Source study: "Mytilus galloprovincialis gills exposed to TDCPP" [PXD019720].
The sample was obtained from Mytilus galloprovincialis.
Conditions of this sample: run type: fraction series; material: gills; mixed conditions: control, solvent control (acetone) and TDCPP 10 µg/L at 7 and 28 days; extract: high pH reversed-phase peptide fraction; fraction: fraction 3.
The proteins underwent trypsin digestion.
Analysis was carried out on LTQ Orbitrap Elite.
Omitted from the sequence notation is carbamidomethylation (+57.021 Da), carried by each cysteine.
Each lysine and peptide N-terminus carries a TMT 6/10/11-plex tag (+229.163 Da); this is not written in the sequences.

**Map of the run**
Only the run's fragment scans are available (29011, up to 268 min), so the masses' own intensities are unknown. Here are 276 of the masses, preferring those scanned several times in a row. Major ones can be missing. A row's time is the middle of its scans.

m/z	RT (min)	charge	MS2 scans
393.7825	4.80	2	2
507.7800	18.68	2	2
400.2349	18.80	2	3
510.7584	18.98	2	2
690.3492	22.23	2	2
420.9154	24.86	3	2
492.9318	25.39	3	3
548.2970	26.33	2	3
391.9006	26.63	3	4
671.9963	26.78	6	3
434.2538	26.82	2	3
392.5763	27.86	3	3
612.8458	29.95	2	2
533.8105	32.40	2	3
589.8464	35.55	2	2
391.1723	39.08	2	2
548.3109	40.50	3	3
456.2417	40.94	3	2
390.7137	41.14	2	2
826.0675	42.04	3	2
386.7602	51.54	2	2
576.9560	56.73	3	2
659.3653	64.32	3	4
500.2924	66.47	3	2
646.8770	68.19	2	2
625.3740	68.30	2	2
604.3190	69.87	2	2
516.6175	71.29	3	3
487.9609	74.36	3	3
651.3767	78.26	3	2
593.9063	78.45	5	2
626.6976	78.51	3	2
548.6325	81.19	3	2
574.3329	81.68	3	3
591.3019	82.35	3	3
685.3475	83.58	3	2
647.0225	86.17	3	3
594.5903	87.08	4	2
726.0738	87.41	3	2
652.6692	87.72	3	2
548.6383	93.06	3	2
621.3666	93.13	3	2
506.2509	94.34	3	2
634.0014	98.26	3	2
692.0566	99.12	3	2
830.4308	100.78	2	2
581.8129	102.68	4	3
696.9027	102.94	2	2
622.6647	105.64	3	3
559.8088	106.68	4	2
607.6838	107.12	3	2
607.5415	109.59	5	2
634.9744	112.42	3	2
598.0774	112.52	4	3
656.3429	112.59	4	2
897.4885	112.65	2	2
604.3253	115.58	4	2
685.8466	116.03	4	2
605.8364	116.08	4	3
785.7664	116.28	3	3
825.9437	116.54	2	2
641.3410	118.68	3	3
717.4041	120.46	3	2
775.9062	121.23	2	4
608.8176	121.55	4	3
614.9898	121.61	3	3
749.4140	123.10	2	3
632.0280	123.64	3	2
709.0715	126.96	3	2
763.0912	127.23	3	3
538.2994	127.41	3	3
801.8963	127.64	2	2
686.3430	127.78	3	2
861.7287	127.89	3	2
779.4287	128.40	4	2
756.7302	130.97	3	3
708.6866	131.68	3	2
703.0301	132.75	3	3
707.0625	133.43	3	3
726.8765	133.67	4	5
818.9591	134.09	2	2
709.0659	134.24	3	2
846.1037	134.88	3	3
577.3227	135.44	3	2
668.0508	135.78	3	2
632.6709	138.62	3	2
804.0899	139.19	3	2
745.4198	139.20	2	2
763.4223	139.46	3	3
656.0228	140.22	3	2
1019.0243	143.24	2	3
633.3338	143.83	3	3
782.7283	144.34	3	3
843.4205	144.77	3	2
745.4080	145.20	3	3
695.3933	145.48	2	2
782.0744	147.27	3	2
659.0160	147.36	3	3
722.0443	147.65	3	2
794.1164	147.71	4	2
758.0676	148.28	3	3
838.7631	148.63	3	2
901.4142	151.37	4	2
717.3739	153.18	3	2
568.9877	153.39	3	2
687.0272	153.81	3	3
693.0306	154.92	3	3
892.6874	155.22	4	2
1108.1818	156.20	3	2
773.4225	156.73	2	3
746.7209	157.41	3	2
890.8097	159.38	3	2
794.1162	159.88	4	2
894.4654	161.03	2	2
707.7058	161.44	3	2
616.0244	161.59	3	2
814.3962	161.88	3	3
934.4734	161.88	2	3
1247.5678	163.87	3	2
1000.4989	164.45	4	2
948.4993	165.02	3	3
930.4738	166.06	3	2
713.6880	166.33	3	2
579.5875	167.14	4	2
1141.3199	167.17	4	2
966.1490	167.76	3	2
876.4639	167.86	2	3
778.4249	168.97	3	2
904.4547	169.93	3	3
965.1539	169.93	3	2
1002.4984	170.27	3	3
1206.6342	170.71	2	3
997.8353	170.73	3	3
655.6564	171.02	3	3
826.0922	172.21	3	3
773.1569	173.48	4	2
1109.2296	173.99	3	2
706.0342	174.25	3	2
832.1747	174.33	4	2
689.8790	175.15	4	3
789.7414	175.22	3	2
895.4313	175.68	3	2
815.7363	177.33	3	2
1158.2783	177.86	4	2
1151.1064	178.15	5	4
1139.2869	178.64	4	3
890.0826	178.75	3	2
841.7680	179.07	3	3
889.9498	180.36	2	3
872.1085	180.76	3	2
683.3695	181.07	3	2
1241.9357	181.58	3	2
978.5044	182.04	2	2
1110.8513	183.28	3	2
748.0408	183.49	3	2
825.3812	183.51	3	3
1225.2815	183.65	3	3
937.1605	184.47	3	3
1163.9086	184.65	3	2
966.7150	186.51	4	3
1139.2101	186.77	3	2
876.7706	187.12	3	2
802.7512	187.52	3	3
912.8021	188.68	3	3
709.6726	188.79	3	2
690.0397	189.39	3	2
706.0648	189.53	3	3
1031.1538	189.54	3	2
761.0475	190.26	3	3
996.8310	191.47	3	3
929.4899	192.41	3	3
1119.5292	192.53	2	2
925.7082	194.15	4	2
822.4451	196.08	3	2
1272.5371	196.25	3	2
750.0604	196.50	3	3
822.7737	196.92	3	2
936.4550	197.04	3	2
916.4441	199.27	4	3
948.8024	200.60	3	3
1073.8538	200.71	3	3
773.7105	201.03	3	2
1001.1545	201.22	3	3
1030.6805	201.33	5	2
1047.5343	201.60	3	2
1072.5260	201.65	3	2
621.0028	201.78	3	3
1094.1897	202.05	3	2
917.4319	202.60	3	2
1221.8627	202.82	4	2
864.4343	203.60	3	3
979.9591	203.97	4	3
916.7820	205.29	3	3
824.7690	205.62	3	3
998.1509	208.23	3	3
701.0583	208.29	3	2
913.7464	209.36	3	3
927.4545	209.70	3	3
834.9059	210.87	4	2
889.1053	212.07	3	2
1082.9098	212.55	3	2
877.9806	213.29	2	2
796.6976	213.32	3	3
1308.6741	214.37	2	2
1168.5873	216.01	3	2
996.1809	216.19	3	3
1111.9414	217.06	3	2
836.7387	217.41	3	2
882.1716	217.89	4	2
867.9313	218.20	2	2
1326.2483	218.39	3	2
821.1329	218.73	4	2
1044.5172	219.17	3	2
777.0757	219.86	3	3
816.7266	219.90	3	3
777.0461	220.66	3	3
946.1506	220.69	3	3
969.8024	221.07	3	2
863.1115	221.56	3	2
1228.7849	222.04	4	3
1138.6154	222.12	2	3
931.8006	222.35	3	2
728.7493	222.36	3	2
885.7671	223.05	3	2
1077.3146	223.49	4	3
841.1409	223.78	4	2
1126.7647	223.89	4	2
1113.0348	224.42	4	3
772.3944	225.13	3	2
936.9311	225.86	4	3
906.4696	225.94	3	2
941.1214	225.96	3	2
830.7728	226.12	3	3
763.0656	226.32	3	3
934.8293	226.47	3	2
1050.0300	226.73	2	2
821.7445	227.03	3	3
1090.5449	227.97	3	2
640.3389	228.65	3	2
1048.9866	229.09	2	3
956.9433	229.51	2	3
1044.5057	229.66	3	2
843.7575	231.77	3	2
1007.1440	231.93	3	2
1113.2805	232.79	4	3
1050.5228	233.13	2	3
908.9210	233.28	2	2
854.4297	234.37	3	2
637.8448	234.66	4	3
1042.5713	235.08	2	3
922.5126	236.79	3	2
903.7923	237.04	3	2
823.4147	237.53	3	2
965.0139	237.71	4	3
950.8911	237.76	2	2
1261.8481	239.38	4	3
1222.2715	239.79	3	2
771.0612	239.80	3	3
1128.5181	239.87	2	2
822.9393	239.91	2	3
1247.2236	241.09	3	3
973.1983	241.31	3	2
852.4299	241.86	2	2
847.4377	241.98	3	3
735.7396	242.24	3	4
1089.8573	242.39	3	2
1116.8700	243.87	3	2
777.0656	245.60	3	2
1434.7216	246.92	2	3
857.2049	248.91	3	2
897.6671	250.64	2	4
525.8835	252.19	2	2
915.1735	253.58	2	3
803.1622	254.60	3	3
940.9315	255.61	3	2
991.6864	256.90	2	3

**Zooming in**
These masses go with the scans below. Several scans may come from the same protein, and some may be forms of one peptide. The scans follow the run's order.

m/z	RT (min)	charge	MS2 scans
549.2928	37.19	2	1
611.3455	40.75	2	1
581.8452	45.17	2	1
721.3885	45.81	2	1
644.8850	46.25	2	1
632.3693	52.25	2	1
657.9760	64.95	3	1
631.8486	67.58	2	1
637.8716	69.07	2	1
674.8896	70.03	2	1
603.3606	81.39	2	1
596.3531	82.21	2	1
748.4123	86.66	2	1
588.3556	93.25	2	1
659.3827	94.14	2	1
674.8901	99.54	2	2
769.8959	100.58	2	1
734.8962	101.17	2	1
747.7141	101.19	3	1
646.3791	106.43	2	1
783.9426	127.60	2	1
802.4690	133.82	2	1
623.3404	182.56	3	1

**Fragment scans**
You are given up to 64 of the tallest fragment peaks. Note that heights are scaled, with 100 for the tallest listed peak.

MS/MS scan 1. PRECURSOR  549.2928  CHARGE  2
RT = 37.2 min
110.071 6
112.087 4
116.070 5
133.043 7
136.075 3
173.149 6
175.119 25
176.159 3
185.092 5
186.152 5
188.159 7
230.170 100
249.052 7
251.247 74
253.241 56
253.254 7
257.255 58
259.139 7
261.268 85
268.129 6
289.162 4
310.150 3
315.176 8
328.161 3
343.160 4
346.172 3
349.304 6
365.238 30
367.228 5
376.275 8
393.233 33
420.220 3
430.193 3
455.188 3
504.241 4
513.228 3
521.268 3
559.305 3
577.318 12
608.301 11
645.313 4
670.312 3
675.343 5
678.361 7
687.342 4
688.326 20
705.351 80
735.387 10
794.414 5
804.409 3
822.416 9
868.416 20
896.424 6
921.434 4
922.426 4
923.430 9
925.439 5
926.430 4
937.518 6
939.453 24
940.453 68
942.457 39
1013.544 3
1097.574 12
Assigned peaks: {"y1": 175.119, "y4": 420.220, "y5": 521.268, "y6": 608.301, "y7": 705.351, "b1": 393.233, "b3": 577.318, "b4": 678.361, "b5": 735.387, "b6": 822.416, "y2-17": 259.139, "y3-17": 346.172, "y5-17": 504.241, "y7-18": 687.342, "y7-17": 688.326, "b3-18": 559.305, "b6-18": 804.409, "a1": 365.238, "parent": 1097.574, "int PSTG": 343.160, "int PSTGS": 430.193, "imm R-17": 112.087, "imm Y": 136.075, "intact tag": 230.170}
Peptide: YPSTGSTR - 99%
Source protein: RRM domain-containing protein (MGAL_10B062529, A0A8B6EXY4)

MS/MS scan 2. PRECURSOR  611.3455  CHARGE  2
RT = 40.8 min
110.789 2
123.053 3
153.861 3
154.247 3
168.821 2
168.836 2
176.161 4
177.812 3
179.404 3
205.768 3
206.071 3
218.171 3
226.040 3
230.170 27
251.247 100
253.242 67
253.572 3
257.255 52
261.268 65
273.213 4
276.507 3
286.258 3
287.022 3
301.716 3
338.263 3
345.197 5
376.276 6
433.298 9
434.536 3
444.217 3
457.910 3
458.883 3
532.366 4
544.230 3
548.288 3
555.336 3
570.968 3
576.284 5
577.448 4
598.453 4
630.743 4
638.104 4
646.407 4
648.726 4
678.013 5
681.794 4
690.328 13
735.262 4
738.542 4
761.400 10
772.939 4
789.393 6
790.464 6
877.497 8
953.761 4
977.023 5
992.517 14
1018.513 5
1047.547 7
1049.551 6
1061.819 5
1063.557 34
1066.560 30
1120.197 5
Assigned peaks: {"y1": 376.276, "y2": 433.298, "y3": 532.366, "y4": 646.407, "y6": 790.464, "y7": 877.497, "b1": 345.197, "b4": 576.284, "b5": 690.328, "b6": 789.393, "a4": 548.288, "a6": 761.400, "intact tag": 230.170}
Peptide: DSGSNVGK - 90%
Source protein: BTB domain-containing protein (MGAL_10B010197, A0A8B6E325)

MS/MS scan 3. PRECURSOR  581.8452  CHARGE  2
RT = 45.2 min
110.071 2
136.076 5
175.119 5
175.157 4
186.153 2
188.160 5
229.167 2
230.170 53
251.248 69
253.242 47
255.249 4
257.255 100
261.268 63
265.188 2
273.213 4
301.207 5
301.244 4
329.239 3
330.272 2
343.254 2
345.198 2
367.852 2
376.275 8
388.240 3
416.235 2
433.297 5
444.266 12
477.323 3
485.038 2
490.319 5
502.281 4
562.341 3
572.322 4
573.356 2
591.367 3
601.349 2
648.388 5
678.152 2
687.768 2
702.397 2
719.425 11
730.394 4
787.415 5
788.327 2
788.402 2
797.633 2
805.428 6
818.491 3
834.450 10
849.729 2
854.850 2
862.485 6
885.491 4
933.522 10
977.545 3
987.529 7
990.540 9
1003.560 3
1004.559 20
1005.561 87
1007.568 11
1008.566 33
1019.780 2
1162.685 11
Assigned peaks: {"y1": 376.275, "y2": 433.297, "y3": 562.341, "y6": 862.485, "b1": 301.207, "b2": 388.240, "b3": 502.281, "b4": 601.349, "b5": 730.394, "b6": 787.415, "a1": 273.213, "a4": 573.356, "a5": 702.397, "parent": 1162.685, "intact tag": 230.170}
Peptide: ASNVEGK - 90%
Source protein: Inhibitor of nuclear factor kappa B-1 (MGAL_10B070715, W5XUA4)

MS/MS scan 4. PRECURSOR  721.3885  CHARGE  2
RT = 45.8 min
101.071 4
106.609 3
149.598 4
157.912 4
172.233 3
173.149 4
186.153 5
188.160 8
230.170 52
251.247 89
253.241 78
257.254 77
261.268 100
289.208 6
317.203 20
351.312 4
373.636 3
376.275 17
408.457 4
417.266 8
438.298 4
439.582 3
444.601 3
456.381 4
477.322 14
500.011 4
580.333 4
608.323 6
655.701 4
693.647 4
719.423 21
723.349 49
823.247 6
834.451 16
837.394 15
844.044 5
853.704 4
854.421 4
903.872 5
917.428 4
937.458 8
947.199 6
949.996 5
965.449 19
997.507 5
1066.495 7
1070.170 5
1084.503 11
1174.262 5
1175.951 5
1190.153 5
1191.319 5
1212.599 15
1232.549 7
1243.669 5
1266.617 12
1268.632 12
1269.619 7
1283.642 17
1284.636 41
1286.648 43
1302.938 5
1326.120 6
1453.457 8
Assigned peaks: {"y1": 376.275, "y2": 477.322, "y4": 719.423, "y5": 834.451, "y6": 997.507, "b1": 317.203, "b3": 608.323, "b4": 723.349, "b5": 837.394, "b6": 965.449, "b7": 1066.495, "a1": 289.208, "a2": 417.266, "a3": 580.333, "a6": 937.458, "imm Q": 101.071, "intact tag": 230.170}
Peptide: SQYDNQTK - 99%
Source protein: Ribosome-binding protein 1 (MGAL_10B058790, A0A8B6D0G8)

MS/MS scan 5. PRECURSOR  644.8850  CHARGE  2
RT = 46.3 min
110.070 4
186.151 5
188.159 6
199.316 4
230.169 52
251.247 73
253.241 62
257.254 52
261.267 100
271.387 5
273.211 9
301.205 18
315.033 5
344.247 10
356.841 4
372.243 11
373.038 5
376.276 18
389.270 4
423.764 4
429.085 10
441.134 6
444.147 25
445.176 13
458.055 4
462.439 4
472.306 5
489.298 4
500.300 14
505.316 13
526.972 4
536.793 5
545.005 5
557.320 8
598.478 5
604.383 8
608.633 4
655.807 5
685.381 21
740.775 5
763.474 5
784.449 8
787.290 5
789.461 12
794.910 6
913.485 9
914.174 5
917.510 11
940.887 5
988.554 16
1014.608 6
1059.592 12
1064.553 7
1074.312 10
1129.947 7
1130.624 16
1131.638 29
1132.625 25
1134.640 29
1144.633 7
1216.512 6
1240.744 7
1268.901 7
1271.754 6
Assigned peaks: {"y1": 376.276, "y2": 505.316, "y3": 604.383, "y5": 789.461, "y6": 917.510, "y7": 988.554, "b1": 301.205, "b2": 372.243, "b3": 500.300, "b4": 557.320, "b5": 685.381, "b6": 784.449, "b7": 913.485, "a1": 273.211, "a2": 344.247, "a3": 472.306, "intact tag": 230.169}
Peptide: AAQGQVEK - 99%
Source protein: Uncharacterized protein (MGAL_10B059461, A0A8B6FJG2)

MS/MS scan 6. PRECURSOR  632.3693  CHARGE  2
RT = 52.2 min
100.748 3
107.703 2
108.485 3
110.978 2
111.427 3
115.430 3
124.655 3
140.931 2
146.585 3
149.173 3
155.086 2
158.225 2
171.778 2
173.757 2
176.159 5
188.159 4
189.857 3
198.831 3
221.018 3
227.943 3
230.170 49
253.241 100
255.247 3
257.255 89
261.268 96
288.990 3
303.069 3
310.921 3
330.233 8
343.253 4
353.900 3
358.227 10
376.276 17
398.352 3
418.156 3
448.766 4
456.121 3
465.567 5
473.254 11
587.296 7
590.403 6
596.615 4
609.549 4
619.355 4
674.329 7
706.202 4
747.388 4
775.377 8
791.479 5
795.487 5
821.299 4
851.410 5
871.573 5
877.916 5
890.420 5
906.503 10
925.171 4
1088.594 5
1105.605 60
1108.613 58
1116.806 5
Assigned peaks: {"y1": 376.276, "y3": 590.403, "y5": 791.479, "y6": 906.503, "b1": 358.227, "b2": 473.254, "b3": 587.296, "b4": 674.329, "b5": 775.377, "a1": 330.233, "intact tag": 230.170}
Peptide: QDNSTLK - 75%
Source protein: Ribosome-binding protein 1 (MGAL_10B058790, A0A8B6D0G8), if the peptide is right

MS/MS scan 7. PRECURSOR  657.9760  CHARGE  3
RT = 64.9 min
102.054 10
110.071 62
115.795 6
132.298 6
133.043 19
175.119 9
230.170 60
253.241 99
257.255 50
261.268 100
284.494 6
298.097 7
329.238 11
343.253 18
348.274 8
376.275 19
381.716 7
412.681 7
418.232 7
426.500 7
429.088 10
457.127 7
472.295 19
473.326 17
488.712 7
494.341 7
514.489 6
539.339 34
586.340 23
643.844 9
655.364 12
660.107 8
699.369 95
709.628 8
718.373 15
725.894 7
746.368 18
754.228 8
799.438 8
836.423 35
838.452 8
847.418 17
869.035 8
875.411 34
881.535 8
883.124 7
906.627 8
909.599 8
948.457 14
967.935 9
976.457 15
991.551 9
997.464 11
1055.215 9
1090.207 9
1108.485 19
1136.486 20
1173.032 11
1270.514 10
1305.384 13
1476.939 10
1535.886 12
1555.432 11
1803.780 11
Assigned peaks: {"y1": 376.275, "y2": 539.339, "y3": 699.369, "y4": 836.423, "b1": 343.253, "b2": 472.295, "b3": 586.340, "b4": 746.368, "b5": 875.411, "b6": 976.457, "b7": 1136.486, "a4": 718.373, "a5": 847.418, "a6": 948.457, "imm E": 102.054, "imm H": 110.071, "imm C(cam)": 133.043, "intact tag": 230.170}
Peptide: IENCETCHCYK - 99%
Source protein: Uncharacterized protein (MGAL_10B039496, A0A8B6FZX4)

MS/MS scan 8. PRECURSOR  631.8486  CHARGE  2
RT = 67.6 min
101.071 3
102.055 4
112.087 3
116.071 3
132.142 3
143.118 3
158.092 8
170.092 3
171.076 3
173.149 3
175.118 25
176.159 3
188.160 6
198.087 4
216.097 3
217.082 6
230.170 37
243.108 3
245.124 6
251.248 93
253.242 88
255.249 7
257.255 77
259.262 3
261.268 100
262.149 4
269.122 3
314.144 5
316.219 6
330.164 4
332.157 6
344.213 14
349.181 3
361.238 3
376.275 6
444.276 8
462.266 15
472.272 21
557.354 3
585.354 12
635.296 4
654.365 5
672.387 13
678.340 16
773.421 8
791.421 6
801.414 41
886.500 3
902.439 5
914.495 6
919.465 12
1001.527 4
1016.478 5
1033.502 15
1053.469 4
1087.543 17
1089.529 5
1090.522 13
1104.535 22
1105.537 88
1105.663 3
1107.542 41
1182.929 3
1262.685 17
Assigned peaks: {"y1": 175.118, "y2": 262.149, "y3": 349.181, "y4": 462.266, "y6": 678.340, "y7": 791.421, "b1": 344.213, "b2": 472.272, "b3": 585.354, "b4": 672.387, "y1-17": 158.092, "y2-17": 245.124, "y3-17": 332.157, "y7-18": 773.421, "a1": 316.219, "a2": 444.276, "a3": 557.354, "parent": 1262.685, "imm Q": 101.071, "imm E": 102.055, "imm R-17": 112.087, "intact tag": 230.170}
Peptide: NQISELSSR - 99%
Source protein: Mitochondria-eating protein C-terminal domain-containing protein (MGAL_10B048980, A0A8B6BW48)

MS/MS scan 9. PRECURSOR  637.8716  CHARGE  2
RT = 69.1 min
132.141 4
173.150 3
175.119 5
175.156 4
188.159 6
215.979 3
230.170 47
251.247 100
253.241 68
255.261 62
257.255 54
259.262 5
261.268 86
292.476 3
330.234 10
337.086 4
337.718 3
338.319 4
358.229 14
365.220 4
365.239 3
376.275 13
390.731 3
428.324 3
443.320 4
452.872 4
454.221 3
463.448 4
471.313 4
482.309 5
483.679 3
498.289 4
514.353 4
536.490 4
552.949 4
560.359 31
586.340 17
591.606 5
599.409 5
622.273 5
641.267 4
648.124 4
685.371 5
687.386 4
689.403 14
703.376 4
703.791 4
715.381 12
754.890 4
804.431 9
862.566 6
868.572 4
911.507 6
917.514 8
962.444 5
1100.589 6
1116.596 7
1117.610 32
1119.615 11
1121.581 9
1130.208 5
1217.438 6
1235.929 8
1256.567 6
Assigned peaks: {"y1": 376.275, "y3": 560.359, "y4": 689.403, "y5": 804.431, "y6": 917.514, "b1": 358.229, "b2": 471.313, "b3": 586.340, "b4": 715.381, "a1": 330.234, "a2": 443.320, "a4": 687.386, "intact tag": 230.170}
Peptide: QIDEPSK - 95%
Source protein: Uncharacterized protein (MGAL_10B059461, A0A8B6FJG2)

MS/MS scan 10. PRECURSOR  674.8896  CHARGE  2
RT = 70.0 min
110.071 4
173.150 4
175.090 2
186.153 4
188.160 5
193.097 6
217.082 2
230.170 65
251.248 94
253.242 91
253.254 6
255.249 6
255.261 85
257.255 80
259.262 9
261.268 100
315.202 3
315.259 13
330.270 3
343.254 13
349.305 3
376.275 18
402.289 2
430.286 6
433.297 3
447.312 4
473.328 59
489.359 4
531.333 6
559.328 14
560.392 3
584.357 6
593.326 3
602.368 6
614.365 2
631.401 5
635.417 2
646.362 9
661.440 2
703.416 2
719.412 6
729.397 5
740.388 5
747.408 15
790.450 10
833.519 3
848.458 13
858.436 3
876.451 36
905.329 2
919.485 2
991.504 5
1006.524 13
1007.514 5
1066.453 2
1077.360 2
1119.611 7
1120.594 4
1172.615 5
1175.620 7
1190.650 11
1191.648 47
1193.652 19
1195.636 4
Assigned peaks: {"y1": 376.275, "y2": 473.328, "y3": 602.368, "y4": 703.416, "y5": 790.450, "y6": 919.485, "y7": 1006.524, "b1": 343.254, "b2": 430.286, "b3": 559.328, "b4": 646.362, "b5": 747.408, "b6": 876.451, "y3-18": 584.357, "b5-18": 729.397, "b6-18": 858.436, "a1": 315.259, "a2": 402.289, "a3": 531.333, "a5": 719.412, "a6": 848.458, "intact tag": 230.170}
Peptide: LSESTEPK - 99%
Source protein: Ribosome-binding protein 1 (MGAL_10B058790, A0A8B6D0G8)

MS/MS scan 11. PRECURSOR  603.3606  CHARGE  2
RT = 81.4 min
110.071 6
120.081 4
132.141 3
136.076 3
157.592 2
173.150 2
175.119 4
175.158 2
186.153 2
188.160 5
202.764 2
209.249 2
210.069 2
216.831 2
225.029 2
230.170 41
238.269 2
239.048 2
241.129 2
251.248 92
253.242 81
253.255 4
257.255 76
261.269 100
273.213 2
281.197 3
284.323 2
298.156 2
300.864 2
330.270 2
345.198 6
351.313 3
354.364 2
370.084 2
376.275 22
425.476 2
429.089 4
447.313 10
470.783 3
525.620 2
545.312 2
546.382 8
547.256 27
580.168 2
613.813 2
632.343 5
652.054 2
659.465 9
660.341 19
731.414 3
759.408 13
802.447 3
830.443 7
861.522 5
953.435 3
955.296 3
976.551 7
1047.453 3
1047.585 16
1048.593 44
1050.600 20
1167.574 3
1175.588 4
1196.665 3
Assigned peaks: {"y1": 376.275, "y2": 447.313, "y3": 546.382, "y4": 659.465, "y6": 861.522, "b1": 345.198, "b3": 547.256, "b4": 660.341, "b5": 759.408, "b6": 830.443, "a4": 632.343, "a5": 731.414, "a6": 802.447, "intact tag": 230.170}
Peptide: DSDLVAK - 95%
Source protein: U1 small nuclear ribonucleoprotein A (MGAL_10B086319, A0A8B6CJM7)

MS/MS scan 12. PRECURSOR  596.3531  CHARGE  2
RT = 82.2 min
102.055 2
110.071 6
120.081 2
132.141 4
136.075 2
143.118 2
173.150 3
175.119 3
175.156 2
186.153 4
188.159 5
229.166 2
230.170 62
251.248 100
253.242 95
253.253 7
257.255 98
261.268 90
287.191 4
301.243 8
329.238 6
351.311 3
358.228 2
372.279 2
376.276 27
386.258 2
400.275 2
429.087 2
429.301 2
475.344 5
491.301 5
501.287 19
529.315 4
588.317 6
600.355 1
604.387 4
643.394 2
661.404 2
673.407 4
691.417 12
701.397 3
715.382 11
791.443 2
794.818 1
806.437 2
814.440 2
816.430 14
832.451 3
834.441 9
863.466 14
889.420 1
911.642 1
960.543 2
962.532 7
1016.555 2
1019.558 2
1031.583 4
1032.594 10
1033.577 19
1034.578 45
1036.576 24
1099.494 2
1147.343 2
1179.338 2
Assigned peaks: {"y1": 376.276, "y2": 491.301, "y3": 604.387, "y4": 691.417, "y5": 806.437, "y6": 863.466, "b1": 329.238, "b2": 386.258, "b3": 501.287, "b4": 588.317, "b5": 701.397, "b6": 816.430, "y4-18": 673.407, "a1": 301.243, "intact tag": 230.170}
Peptide: VGDSLDK - 99%
Source protein: Aldehyde dehydrogenase (NAD+) (MGAL_10B059249, A0A8B6EPI5)
Likely interfering peptide: GLEADVK [z=2] - b2 400.275, y2 475.344, b3 529.315, b4 600.355, y4 661.404, b5 715.382

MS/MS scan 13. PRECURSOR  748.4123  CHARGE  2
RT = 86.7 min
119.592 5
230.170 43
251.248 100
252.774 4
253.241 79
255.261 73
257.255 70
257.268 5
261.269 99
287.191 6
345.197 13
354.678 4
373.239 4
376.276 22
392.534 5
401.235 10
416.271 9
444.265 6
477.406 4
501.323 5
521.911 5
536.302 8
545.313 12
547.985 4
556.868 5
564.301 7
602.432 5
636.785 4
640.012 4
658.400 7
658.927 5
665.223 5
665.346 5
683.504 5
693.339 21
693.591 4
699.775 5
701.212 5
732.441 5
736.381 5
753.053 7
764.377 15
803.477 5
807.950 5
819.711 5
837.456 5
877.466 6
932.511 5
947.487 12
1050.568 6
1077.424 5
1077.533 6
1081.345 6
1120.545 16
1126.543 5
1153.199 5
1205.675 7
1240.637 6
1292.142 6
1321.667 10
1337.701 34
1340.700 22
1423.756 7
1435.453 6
Assigned peaks: {"y1": 376.276, "y4": 732.441, "y5": 803.477, "y6": 932.511, "b1": 287.191, "b2": 401.235, "b3": 564.301, "b4": 693.339, "b5": 764.377, "b6": 877.466, "b8": 1120.545, "a2": 373.239, "a3": 536.302, "a4": 665.346, "a5": 736.381, "intact tag": 230.170}
Peptide: GNYEALQDK - 90%
Source protein: Hepatocyte growth factor-regulated tyrosine kinase substrate (MGAL_10B052644, A0A8B6F6I4)

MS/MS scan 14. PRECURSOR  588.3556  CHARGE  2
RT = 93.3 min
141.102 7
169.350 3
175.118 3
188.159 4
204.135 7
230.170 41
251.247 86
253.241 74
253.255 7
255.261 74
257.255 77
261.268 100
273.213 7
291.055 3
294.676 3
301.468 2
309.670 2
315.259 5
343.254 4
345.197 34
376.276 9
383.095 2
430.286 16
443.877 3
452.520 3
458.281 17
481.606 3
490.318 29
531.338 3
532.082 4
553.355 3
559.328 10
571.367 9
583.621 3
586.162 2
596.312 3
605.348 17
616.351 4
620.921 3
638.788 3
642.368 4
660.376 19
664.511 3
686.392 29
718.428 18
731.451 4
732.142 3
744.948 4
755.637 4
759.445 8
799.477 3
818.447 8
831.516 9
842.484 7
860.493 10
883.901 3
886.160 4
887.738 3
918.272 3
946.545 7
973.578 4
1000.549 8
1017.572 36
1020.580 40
Assigned peaks: {"y1": 376.276, "y3": 490.318, "y4": 605.348, "y5": 718.428, "y6": 831.516, "b1": 345.197, "b2": 458.281, "b3": 571.367, "b4": 686.392, "b3-18": 553.355, "a2": 430.286, "intact tag": 230.170}
Peptide: DIIDGGK - 95%
Source protein: ADP-ribosylation factor-like protein 6 (MGAL_10B038969, A0A8B6FX86)

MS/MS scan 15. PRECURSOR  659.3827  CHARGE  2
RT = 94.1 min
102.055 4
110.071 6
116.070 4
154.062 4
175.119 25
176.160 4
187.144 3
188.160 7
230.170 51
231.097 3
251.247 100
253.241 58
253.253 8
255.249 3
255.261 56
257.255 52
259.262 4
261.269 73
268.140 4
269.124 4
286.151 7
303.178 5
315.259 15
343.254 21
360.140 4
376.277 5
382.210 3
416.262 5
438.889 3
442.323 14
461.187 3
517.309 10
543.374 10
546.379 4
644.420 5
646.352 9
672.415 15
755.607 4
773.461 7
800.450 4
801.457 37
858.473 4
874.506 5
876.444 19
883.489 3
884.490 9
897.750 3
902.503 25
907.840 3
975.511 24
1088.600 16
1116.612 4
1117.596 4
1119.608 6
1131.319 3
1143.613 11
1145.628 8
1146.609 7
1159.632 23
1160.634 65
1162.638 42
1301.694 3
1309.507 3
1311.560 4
Assigned peaks: {"y1": 175.119, "y2": 303.178, "y3": 416.262, "y4": 517.309, "y5": 646.352, "y7": 876.444, "y8": 975.511, "b1": 343.254, "b2": 442.323, "b3": 543.374, "b4": 672.415, "b5": 801.457, "b6": 902.503, "y2-17": 286.151, "b6-18": 884.490, "a1": 315.259, "a4": 644.420, "a5": 773.461, "a6": 874.506, "int TEE": 360.140, "int TEET": 461.187, "imm E": 102.055, "intact tag": 230.170}
Peptide: LVTEETLQR - 99%
Source protein: BTB domain-containing protein (MGAL_10B010197, A0A8B6E325)

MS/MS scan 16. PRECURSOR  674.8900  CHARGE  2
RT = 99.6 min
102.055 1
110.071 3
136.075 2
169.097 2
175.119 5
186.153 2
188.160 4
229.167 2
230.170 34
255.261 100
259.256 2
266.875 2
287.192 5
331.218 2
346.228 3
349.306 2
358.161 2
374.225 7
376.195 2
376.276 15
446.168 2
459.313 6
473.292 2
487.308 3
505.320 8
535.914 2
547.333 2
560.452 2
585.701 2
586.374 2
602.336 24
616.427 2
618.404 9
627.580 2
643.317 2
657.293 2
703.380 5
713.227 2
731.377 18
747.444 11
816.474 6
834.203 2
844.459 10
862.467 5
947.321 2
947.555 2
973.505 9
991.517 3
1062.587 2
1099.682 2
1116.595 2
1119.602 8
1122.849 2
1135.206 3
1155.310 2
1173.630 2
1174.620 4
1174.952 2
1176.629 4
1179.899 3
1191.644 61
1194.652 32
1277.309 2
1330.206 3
Assigned peaks: {"y1": 376.276, "y2": 505.320, "y3": 618.404, "y4": 747.444, "y5": 862.467, "y7": 1062.587, "b1": 287.192, "b2": 374.225, "b3": 487.308, "b4": 602.336, "b5": 731.377, "b6": 844.459, "b7": 973.505, "a2": 346.228, "a3": 459.313, "a5": 703.380, "int IDE": 358.161, "imm E": 102.055, "intact tag": 230.170}
Peptide: GSIDELEK - 99%
Source protein: Mitochondria-eating protein C-terminal domain-containing protein (MGAL_10B048980, A0A8B6BW48)

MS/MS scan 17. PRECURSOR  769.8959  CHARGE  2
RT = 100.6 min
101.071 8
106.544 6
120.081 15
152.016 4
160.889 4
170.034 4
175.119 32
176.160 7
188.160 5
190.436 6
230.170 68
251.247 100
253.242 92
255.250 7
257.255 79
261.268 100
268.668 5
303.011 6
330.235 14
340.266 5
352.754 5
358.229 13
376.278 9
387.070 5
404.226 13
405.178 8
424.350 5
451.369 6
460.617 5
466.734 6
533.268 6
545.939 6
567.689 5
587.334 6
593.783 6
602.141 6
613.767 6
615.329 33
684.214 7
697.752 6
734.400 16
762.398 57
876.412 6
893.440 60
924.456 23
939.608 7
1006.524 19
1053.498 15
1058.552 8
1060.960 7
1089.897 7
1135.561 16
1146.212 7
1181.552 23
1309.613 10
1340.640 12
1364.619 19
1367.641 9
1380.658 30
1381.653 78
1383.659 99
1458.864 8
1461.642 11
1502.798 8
Assigned peaks: {"y1": 175.119, "y3": 404.226, "y4": 533.268, "y7": 924.456, "y8": 1053.498, "y9": 1181.552, "b1": 358.229, "b3": 615.329, "b4": 762.398, "b5": 893.440, "b6": 1006.524, "b7": 1135.561, "b5-17": 876.412, "a1": 330.235, "a3": 587.334, "a4": 734.400, "int QEF": 405.178, "imm Q": 101.071, "imm F": 120.081, "intact tag": 230.170}
Peptide: QQEFMLETQR - 99%
Source protein: Plasminogen receptor (KT) (MGAL_10B078552, A0A8B6H5B8)

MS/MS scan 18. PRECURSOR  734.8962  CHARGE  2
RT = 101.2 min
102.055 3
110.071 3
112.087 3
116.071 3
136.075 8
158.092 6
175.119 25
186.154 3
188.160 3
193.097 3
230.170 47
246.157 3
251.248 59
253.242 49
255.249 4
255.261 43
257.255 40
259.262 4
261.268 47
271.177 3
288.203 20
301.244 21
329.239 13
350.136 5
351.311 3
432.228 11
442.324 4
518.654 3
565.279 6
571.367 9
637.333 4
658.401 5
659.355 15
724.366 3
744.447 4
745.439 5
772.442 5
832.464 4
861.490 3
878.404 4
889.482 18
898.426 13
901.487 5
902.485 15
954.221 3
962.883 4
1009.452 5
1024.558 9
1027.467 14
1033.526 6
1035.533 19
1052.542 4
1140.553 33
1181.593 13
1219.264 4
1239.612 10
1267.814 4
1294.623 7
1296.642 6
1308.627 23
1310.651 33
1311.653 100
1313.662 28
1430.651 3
Assigned peaks: {"y1": 175.119, "y2": 288.203, "y5": 637.333, "y6": 724.366, "y8": 898.426, "y9": 1027.467, "y10": 1140.553, "b1": 329.239, "b2": 442.324, "b3": 571.367, "b4": 658.401, "b5": 745.439, "b6": 832.464, "b7": 889.482, "b8": 1052.542, "b9": 1181.593, "y1-17": 158.092, "y2-17": 271.177, "y9-18": 1009.452, "a1": 301.244, "a7": 861.490, "a8": 1024.558, "int GYE": 350.136, "imm E": 102.055, "imm R-17": 112.087, "imm Y": 136.075, "intact tag": 230.170}
Peptide: VIESSSGYELR - 99%
Source protein: Heme-binding protein 2 (MGAL_10B078642, A0A8B6H3W8)
Likely interfering peptide: SDLNIEMSTAR [z=2] - y2 246.157, b2 432.228, y5 565.279, b4 659.355, b5 772.442, b6 901.487

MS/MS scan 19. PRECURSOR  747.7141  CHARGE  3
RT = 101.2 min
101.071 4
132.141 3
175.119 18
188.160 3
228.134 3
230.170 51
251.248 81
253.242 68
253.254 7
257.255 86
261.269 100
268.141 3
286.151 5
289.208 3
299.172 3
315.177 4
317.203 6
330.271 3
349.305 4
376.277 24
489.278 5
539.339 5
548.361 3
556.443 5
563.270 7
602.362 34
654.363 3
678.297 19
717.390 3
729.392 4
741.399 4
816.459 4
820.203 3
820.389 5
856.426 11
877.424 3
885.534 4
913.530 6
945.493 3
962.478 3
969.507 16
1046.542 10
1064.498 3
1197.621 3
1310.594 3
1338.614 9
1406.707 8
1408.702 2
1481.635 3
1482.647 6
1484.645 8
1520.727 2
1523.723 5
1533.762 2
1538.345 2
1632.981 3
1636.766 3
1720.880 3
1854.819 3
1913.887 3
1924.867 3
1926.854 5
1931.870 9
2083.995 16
Assigned peaks: {"y1": 175.119, "y4": 489.278, "y5": 602.362, "y6": 717.390, "y7": 816.459, "y8": 945.493, "y9": 1046.542, "b1": 317.203, "b3": 563.270, "b4": 678.297, "b10^2+": 820.389, "y2-17": 286.151, "a1": 289.208, "imm Q": 101.071, "intact tag": 230.170}
Peptide: SMDDCKTEVDLSVQR - 99%
Source protein: Aldehyde dehydrogenase (NAD+) (MGAL_10B059249, A0A8B6EPI5)

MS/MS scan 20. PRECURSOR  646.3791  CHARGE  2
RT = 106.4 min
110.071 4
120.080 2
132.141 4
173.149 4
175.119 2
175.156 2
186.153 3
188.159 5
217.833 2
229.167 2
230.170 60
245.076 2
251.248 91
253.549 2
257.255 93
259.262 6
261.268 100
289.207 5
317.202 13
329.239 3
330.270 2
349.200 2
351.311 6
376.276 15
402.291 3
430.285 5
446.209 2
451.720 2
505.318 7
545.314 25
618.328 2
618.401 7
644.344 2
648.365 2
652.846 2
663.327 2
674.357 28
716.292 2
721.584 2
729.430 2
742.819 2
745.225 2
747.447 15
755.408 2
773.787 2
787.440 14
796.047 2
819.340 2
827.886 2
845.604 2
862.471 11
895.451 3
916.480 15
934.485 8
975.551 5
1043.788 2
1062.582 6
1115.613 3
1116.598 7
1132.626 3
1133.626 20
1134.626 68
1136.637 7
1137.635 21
Against scan 16, this peptide measures about 57.02 Da lighter. Shared peaks include that scan's y1, y2, y3, y4 and y5. Moved by the same mass: scan 16's b2 to 317.202 (b1 here), b3 to 430.285 (b2 here), b4 to 545.314 (b3 here), b5 to 674.357 (b4 here), b6 to 787.440 (b5 here).
Assigned peaks: {"y1": 376.276, "y2": 505.318, "y3": 618.401, "y4": 747.447, "y5": 862.471, "y6": 975.551, "b1": 317.202, "b2": 430.285, "b3": 545.314, "b4": 674.357, "b5": 787.440, "b6": 916.480, "y4-18": 729.430, "a1": 289.207, "a2": 402.291, "intact tag": 230.170}
Peptide: SIDELEK - 65% / SLDELEK - 35%
Source protein: Mitochondria-eating protein C-terminal domain-containing protein (MGAL_10B048980, A0A8B6BW48)

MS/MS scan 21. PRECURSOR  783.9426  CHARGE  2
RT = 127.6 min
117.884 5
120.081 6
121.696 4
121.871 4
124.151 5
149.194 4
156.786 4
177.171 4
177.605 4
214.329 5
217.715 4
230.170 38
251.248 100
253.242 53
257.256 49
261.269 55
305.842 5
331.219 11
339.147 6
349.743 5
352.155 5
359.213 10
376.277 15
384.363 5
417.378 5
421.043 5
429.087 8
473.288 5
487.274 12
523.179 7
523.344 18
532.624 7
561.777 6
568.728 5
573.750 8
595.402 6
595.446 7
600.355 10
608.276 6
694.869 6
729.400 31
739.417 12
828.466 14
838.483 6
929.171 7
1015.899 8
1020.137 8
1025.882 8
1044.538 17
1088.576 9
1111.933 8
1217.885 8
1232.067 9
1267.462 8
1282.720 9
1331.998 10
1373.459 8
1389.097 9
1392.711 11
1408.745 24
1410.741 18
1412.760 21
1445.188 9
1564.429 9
Assigned peaks: {"y1": 376.277, "y2": 523.344, "y4": 739.417, "y5": 838.483, "b1": 359.213, "b2": 487.274, "b3": 600.355, "b4": 729.400, "b5": 828.466, "b7": 1044.538, "a1": 331.219, "imm F": 120.081, "intact tag": 230.170}
Peptide: EQLEVTDFK - 99%
Source protein: Kinesin-like protein 6 (MGAL_10B076304, A0A8B6FW02)

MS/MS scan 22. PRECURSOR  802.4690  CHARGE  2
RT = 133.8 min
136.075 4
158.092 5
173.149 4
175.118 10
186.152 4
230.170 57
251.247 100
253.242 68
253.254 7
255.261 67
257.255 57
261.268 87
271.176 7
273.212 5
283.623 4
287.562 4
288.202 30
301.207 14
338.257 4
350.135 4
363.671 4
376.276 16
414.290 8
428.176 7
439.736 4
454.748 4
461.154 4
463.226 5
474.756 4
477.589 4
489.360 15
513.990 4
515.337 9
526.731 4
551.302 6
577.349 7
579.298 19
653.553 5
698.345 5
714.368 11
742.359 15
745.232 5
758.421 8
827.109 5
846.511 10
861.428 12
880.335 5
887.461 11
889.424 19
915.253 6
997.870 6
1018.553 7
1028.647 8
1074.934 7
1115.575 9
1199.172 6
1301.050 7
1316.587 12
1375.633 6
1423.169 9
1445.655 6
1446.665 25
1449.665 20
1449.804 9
Assigned peaks: {"y1": 376.276, "y2": 489.360, "y5": 846.511, "y7": 1018.553, "b1": 301.207, "b2": 414.290, "b3": 515.337, "b6": 758.421, "b7": 887.461, "b9": 1115.575, "a1": 273.212, "intact tag": 230.170}
Peptide: ALTAGDELDLK - 90%
Source protein: DH domain-containing protein (MGAL_10B005395, A0A8B6DTK3)

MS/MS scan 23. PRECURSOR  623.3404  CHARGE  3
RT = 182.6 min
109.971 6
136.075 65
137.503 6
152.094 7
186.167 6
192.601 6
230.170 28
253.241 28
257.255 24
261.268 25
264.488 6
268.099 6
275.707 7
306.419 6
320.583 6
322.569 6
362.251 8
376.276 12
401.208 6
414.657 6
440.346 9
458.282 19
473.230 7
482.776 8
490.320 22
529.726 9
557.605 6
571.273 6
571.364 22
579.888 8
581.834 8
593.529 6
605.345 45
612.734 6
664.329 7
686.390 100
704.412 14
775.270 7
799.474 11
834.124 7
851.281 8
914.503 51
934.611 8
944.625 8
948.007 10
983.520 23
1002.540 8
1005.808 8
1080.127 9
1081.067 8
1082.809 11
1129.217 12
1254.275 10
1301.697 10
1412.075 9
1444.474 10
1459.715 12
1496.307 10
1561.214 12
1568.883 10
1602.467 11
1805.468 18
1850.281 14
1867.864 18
Assigned peaks: {"y1": 376.276, "y2": 490.320, "y3": 605.345, "y4": 704.412, "b2": 458.282, "b3": 571.364, "b4": 686.390, "b5": 799.474, "b6": 914.503, "b7-18": 983.520, "imm Y": 136.075, "intact tag": 230.170}
Peptide: DLLDLDSYVDNK - 99%
Source protein: Putative C1q domain containing protein MgC1q2 (MgC1q2, F0V439)

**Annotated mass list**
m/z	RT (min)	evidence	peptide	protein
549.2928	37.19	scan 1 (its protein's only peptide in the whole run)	YPSTGSTR	RRM domain-containing protein (A0A8B6EXY4) (rests on one peptide)
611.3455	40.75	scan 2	DSGSNVGK	BTB domain-containing protein (A0A8B6E325)
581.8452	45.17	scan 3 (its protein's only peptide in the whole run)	ASNVEGK	Inhibitor of nuclear factor kappa B-1 (W5XUA4) (rests on one peptide)
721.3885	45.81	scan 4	SQYDNQTK	Ribosome-binding protein 1 (A0A8B6D0G8)
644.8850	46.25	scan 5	AAQGQVEK	Uncharacterized protein (A0A8B6FJG2)
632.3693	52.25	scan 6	QDNSTLK (uncertain)	Ribosome-binding protein 1 (A0A8B6D0G8), if the peptide is right
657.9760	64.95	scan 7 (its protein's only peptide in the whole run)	IENCETCHCYK	Uncharacterized protein (A0A8B6FZX4) (rests on one peptide)
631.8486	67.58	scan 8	NQISELSSR	Mitochondria-eating protein C-terminal domain-containing protein (A0A8B6BW48)
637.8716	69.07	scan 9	QIDEPSK	Uncharacterized protein (A0A8B6FJG2)
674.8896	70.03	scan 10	LSESTEPK	Ribosome-binding protein 1 (A0A8B6D0G8)
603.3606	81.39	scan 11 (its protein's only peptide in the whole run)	DSDLVAK	U1 small nuclear ribonucleoprotein A (A0A8B6CJM7) (rests on one peptide)
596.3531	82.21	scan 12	VGDSLDK	Aldehyde dehydrogenase (NAD+) (A0A8B6EPI5)
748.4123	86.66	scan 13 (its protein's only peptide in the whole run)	GNYEALQDK	Hepatocyte growth factor-regulated tyrosine kinase substrate (A0A8B6F6I4) (rests on one peptide)
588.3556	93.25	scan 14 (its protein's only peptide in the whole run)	DIIDGGK	ADP-ribosylation factor-like protein 6 (A0A8B6FX86) (rests on one peptide)
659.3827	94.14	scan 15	LVTEETLQR	BTB domain-containing protein (A0A8B6E325)
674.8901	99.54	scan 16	GSIDELEK	Mitochondria-eating protein C-terminal domain-containing protein (A0A8B6BW48)
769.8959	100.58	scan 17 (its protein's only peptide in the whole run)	QQEFMLETQR	Plasminogen receptor (KT) (A0A8B6H5B8) (rests on one peptide)
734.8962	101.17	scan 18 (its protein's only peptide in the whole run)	VIESSSGYELR	Heme-binding protein 2 (A0A8B6H3W8) (rests on one peptide)
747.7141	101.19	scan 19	SMDDCKTEVDLSVQR	Aldehyde dehydrogenase (NAD+) (A0A8B6EPI5)
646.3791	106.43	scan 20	SIDELEK (I or L uncertain)	Mitochondria-eating protein C-terminal domain-containing protein (A0A8B6BW48)
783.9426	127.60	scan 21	EQLEVTDFK	Kinesin-like protein 6 (A0A8B6FW02)
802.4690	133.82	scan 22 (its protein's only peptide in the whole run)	ALTAGDELDLK	DH domain-containing protein (A0A8B6DTK3) (rests on one peptide)
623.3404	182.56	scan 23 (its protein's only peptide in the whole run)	DLLDLDSYVDNK	MgC1q2 (rests on one peptide)

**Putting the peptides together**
- Scans 2 and 15: 2 peptides of BTB domain-containing protein (MGAL_10B010197, A0A8B6E325). These scans cover residues 242-249 and 410-418 of its 584 residues.
- Scans 4 and 10: 2 peptides of Ribosome-binding protein 1 (MGAL_10B058790, A0A8B6D0G8). These scans cover residues 372-379 and 729-736 of its 739 residues. Scan 6 may belong here too.
- Scans 5 and 9: 2 peptides of Uncharacterized protein (MGAL_10B059461, A0A8B6FJG2). These scans cover residues 37-43 and 352-359 of its 834 residues.
- Scans 8, 16 and 20: 3 peptides of Mitochondria-eating protein C-terminal domain-containing protein (MGAL_10B048980, A0A8B6BW48). These scans cover residues 113-120 and 341-349 of its 583 residues.
- Scans 12 and 19: 2 peptides of Aldehyde dehydrogenase (NAD+) (MGAL_10B059249, A0A8B6EPI5). These scans cover residues 340-346 and 634-648 of its 825 residues.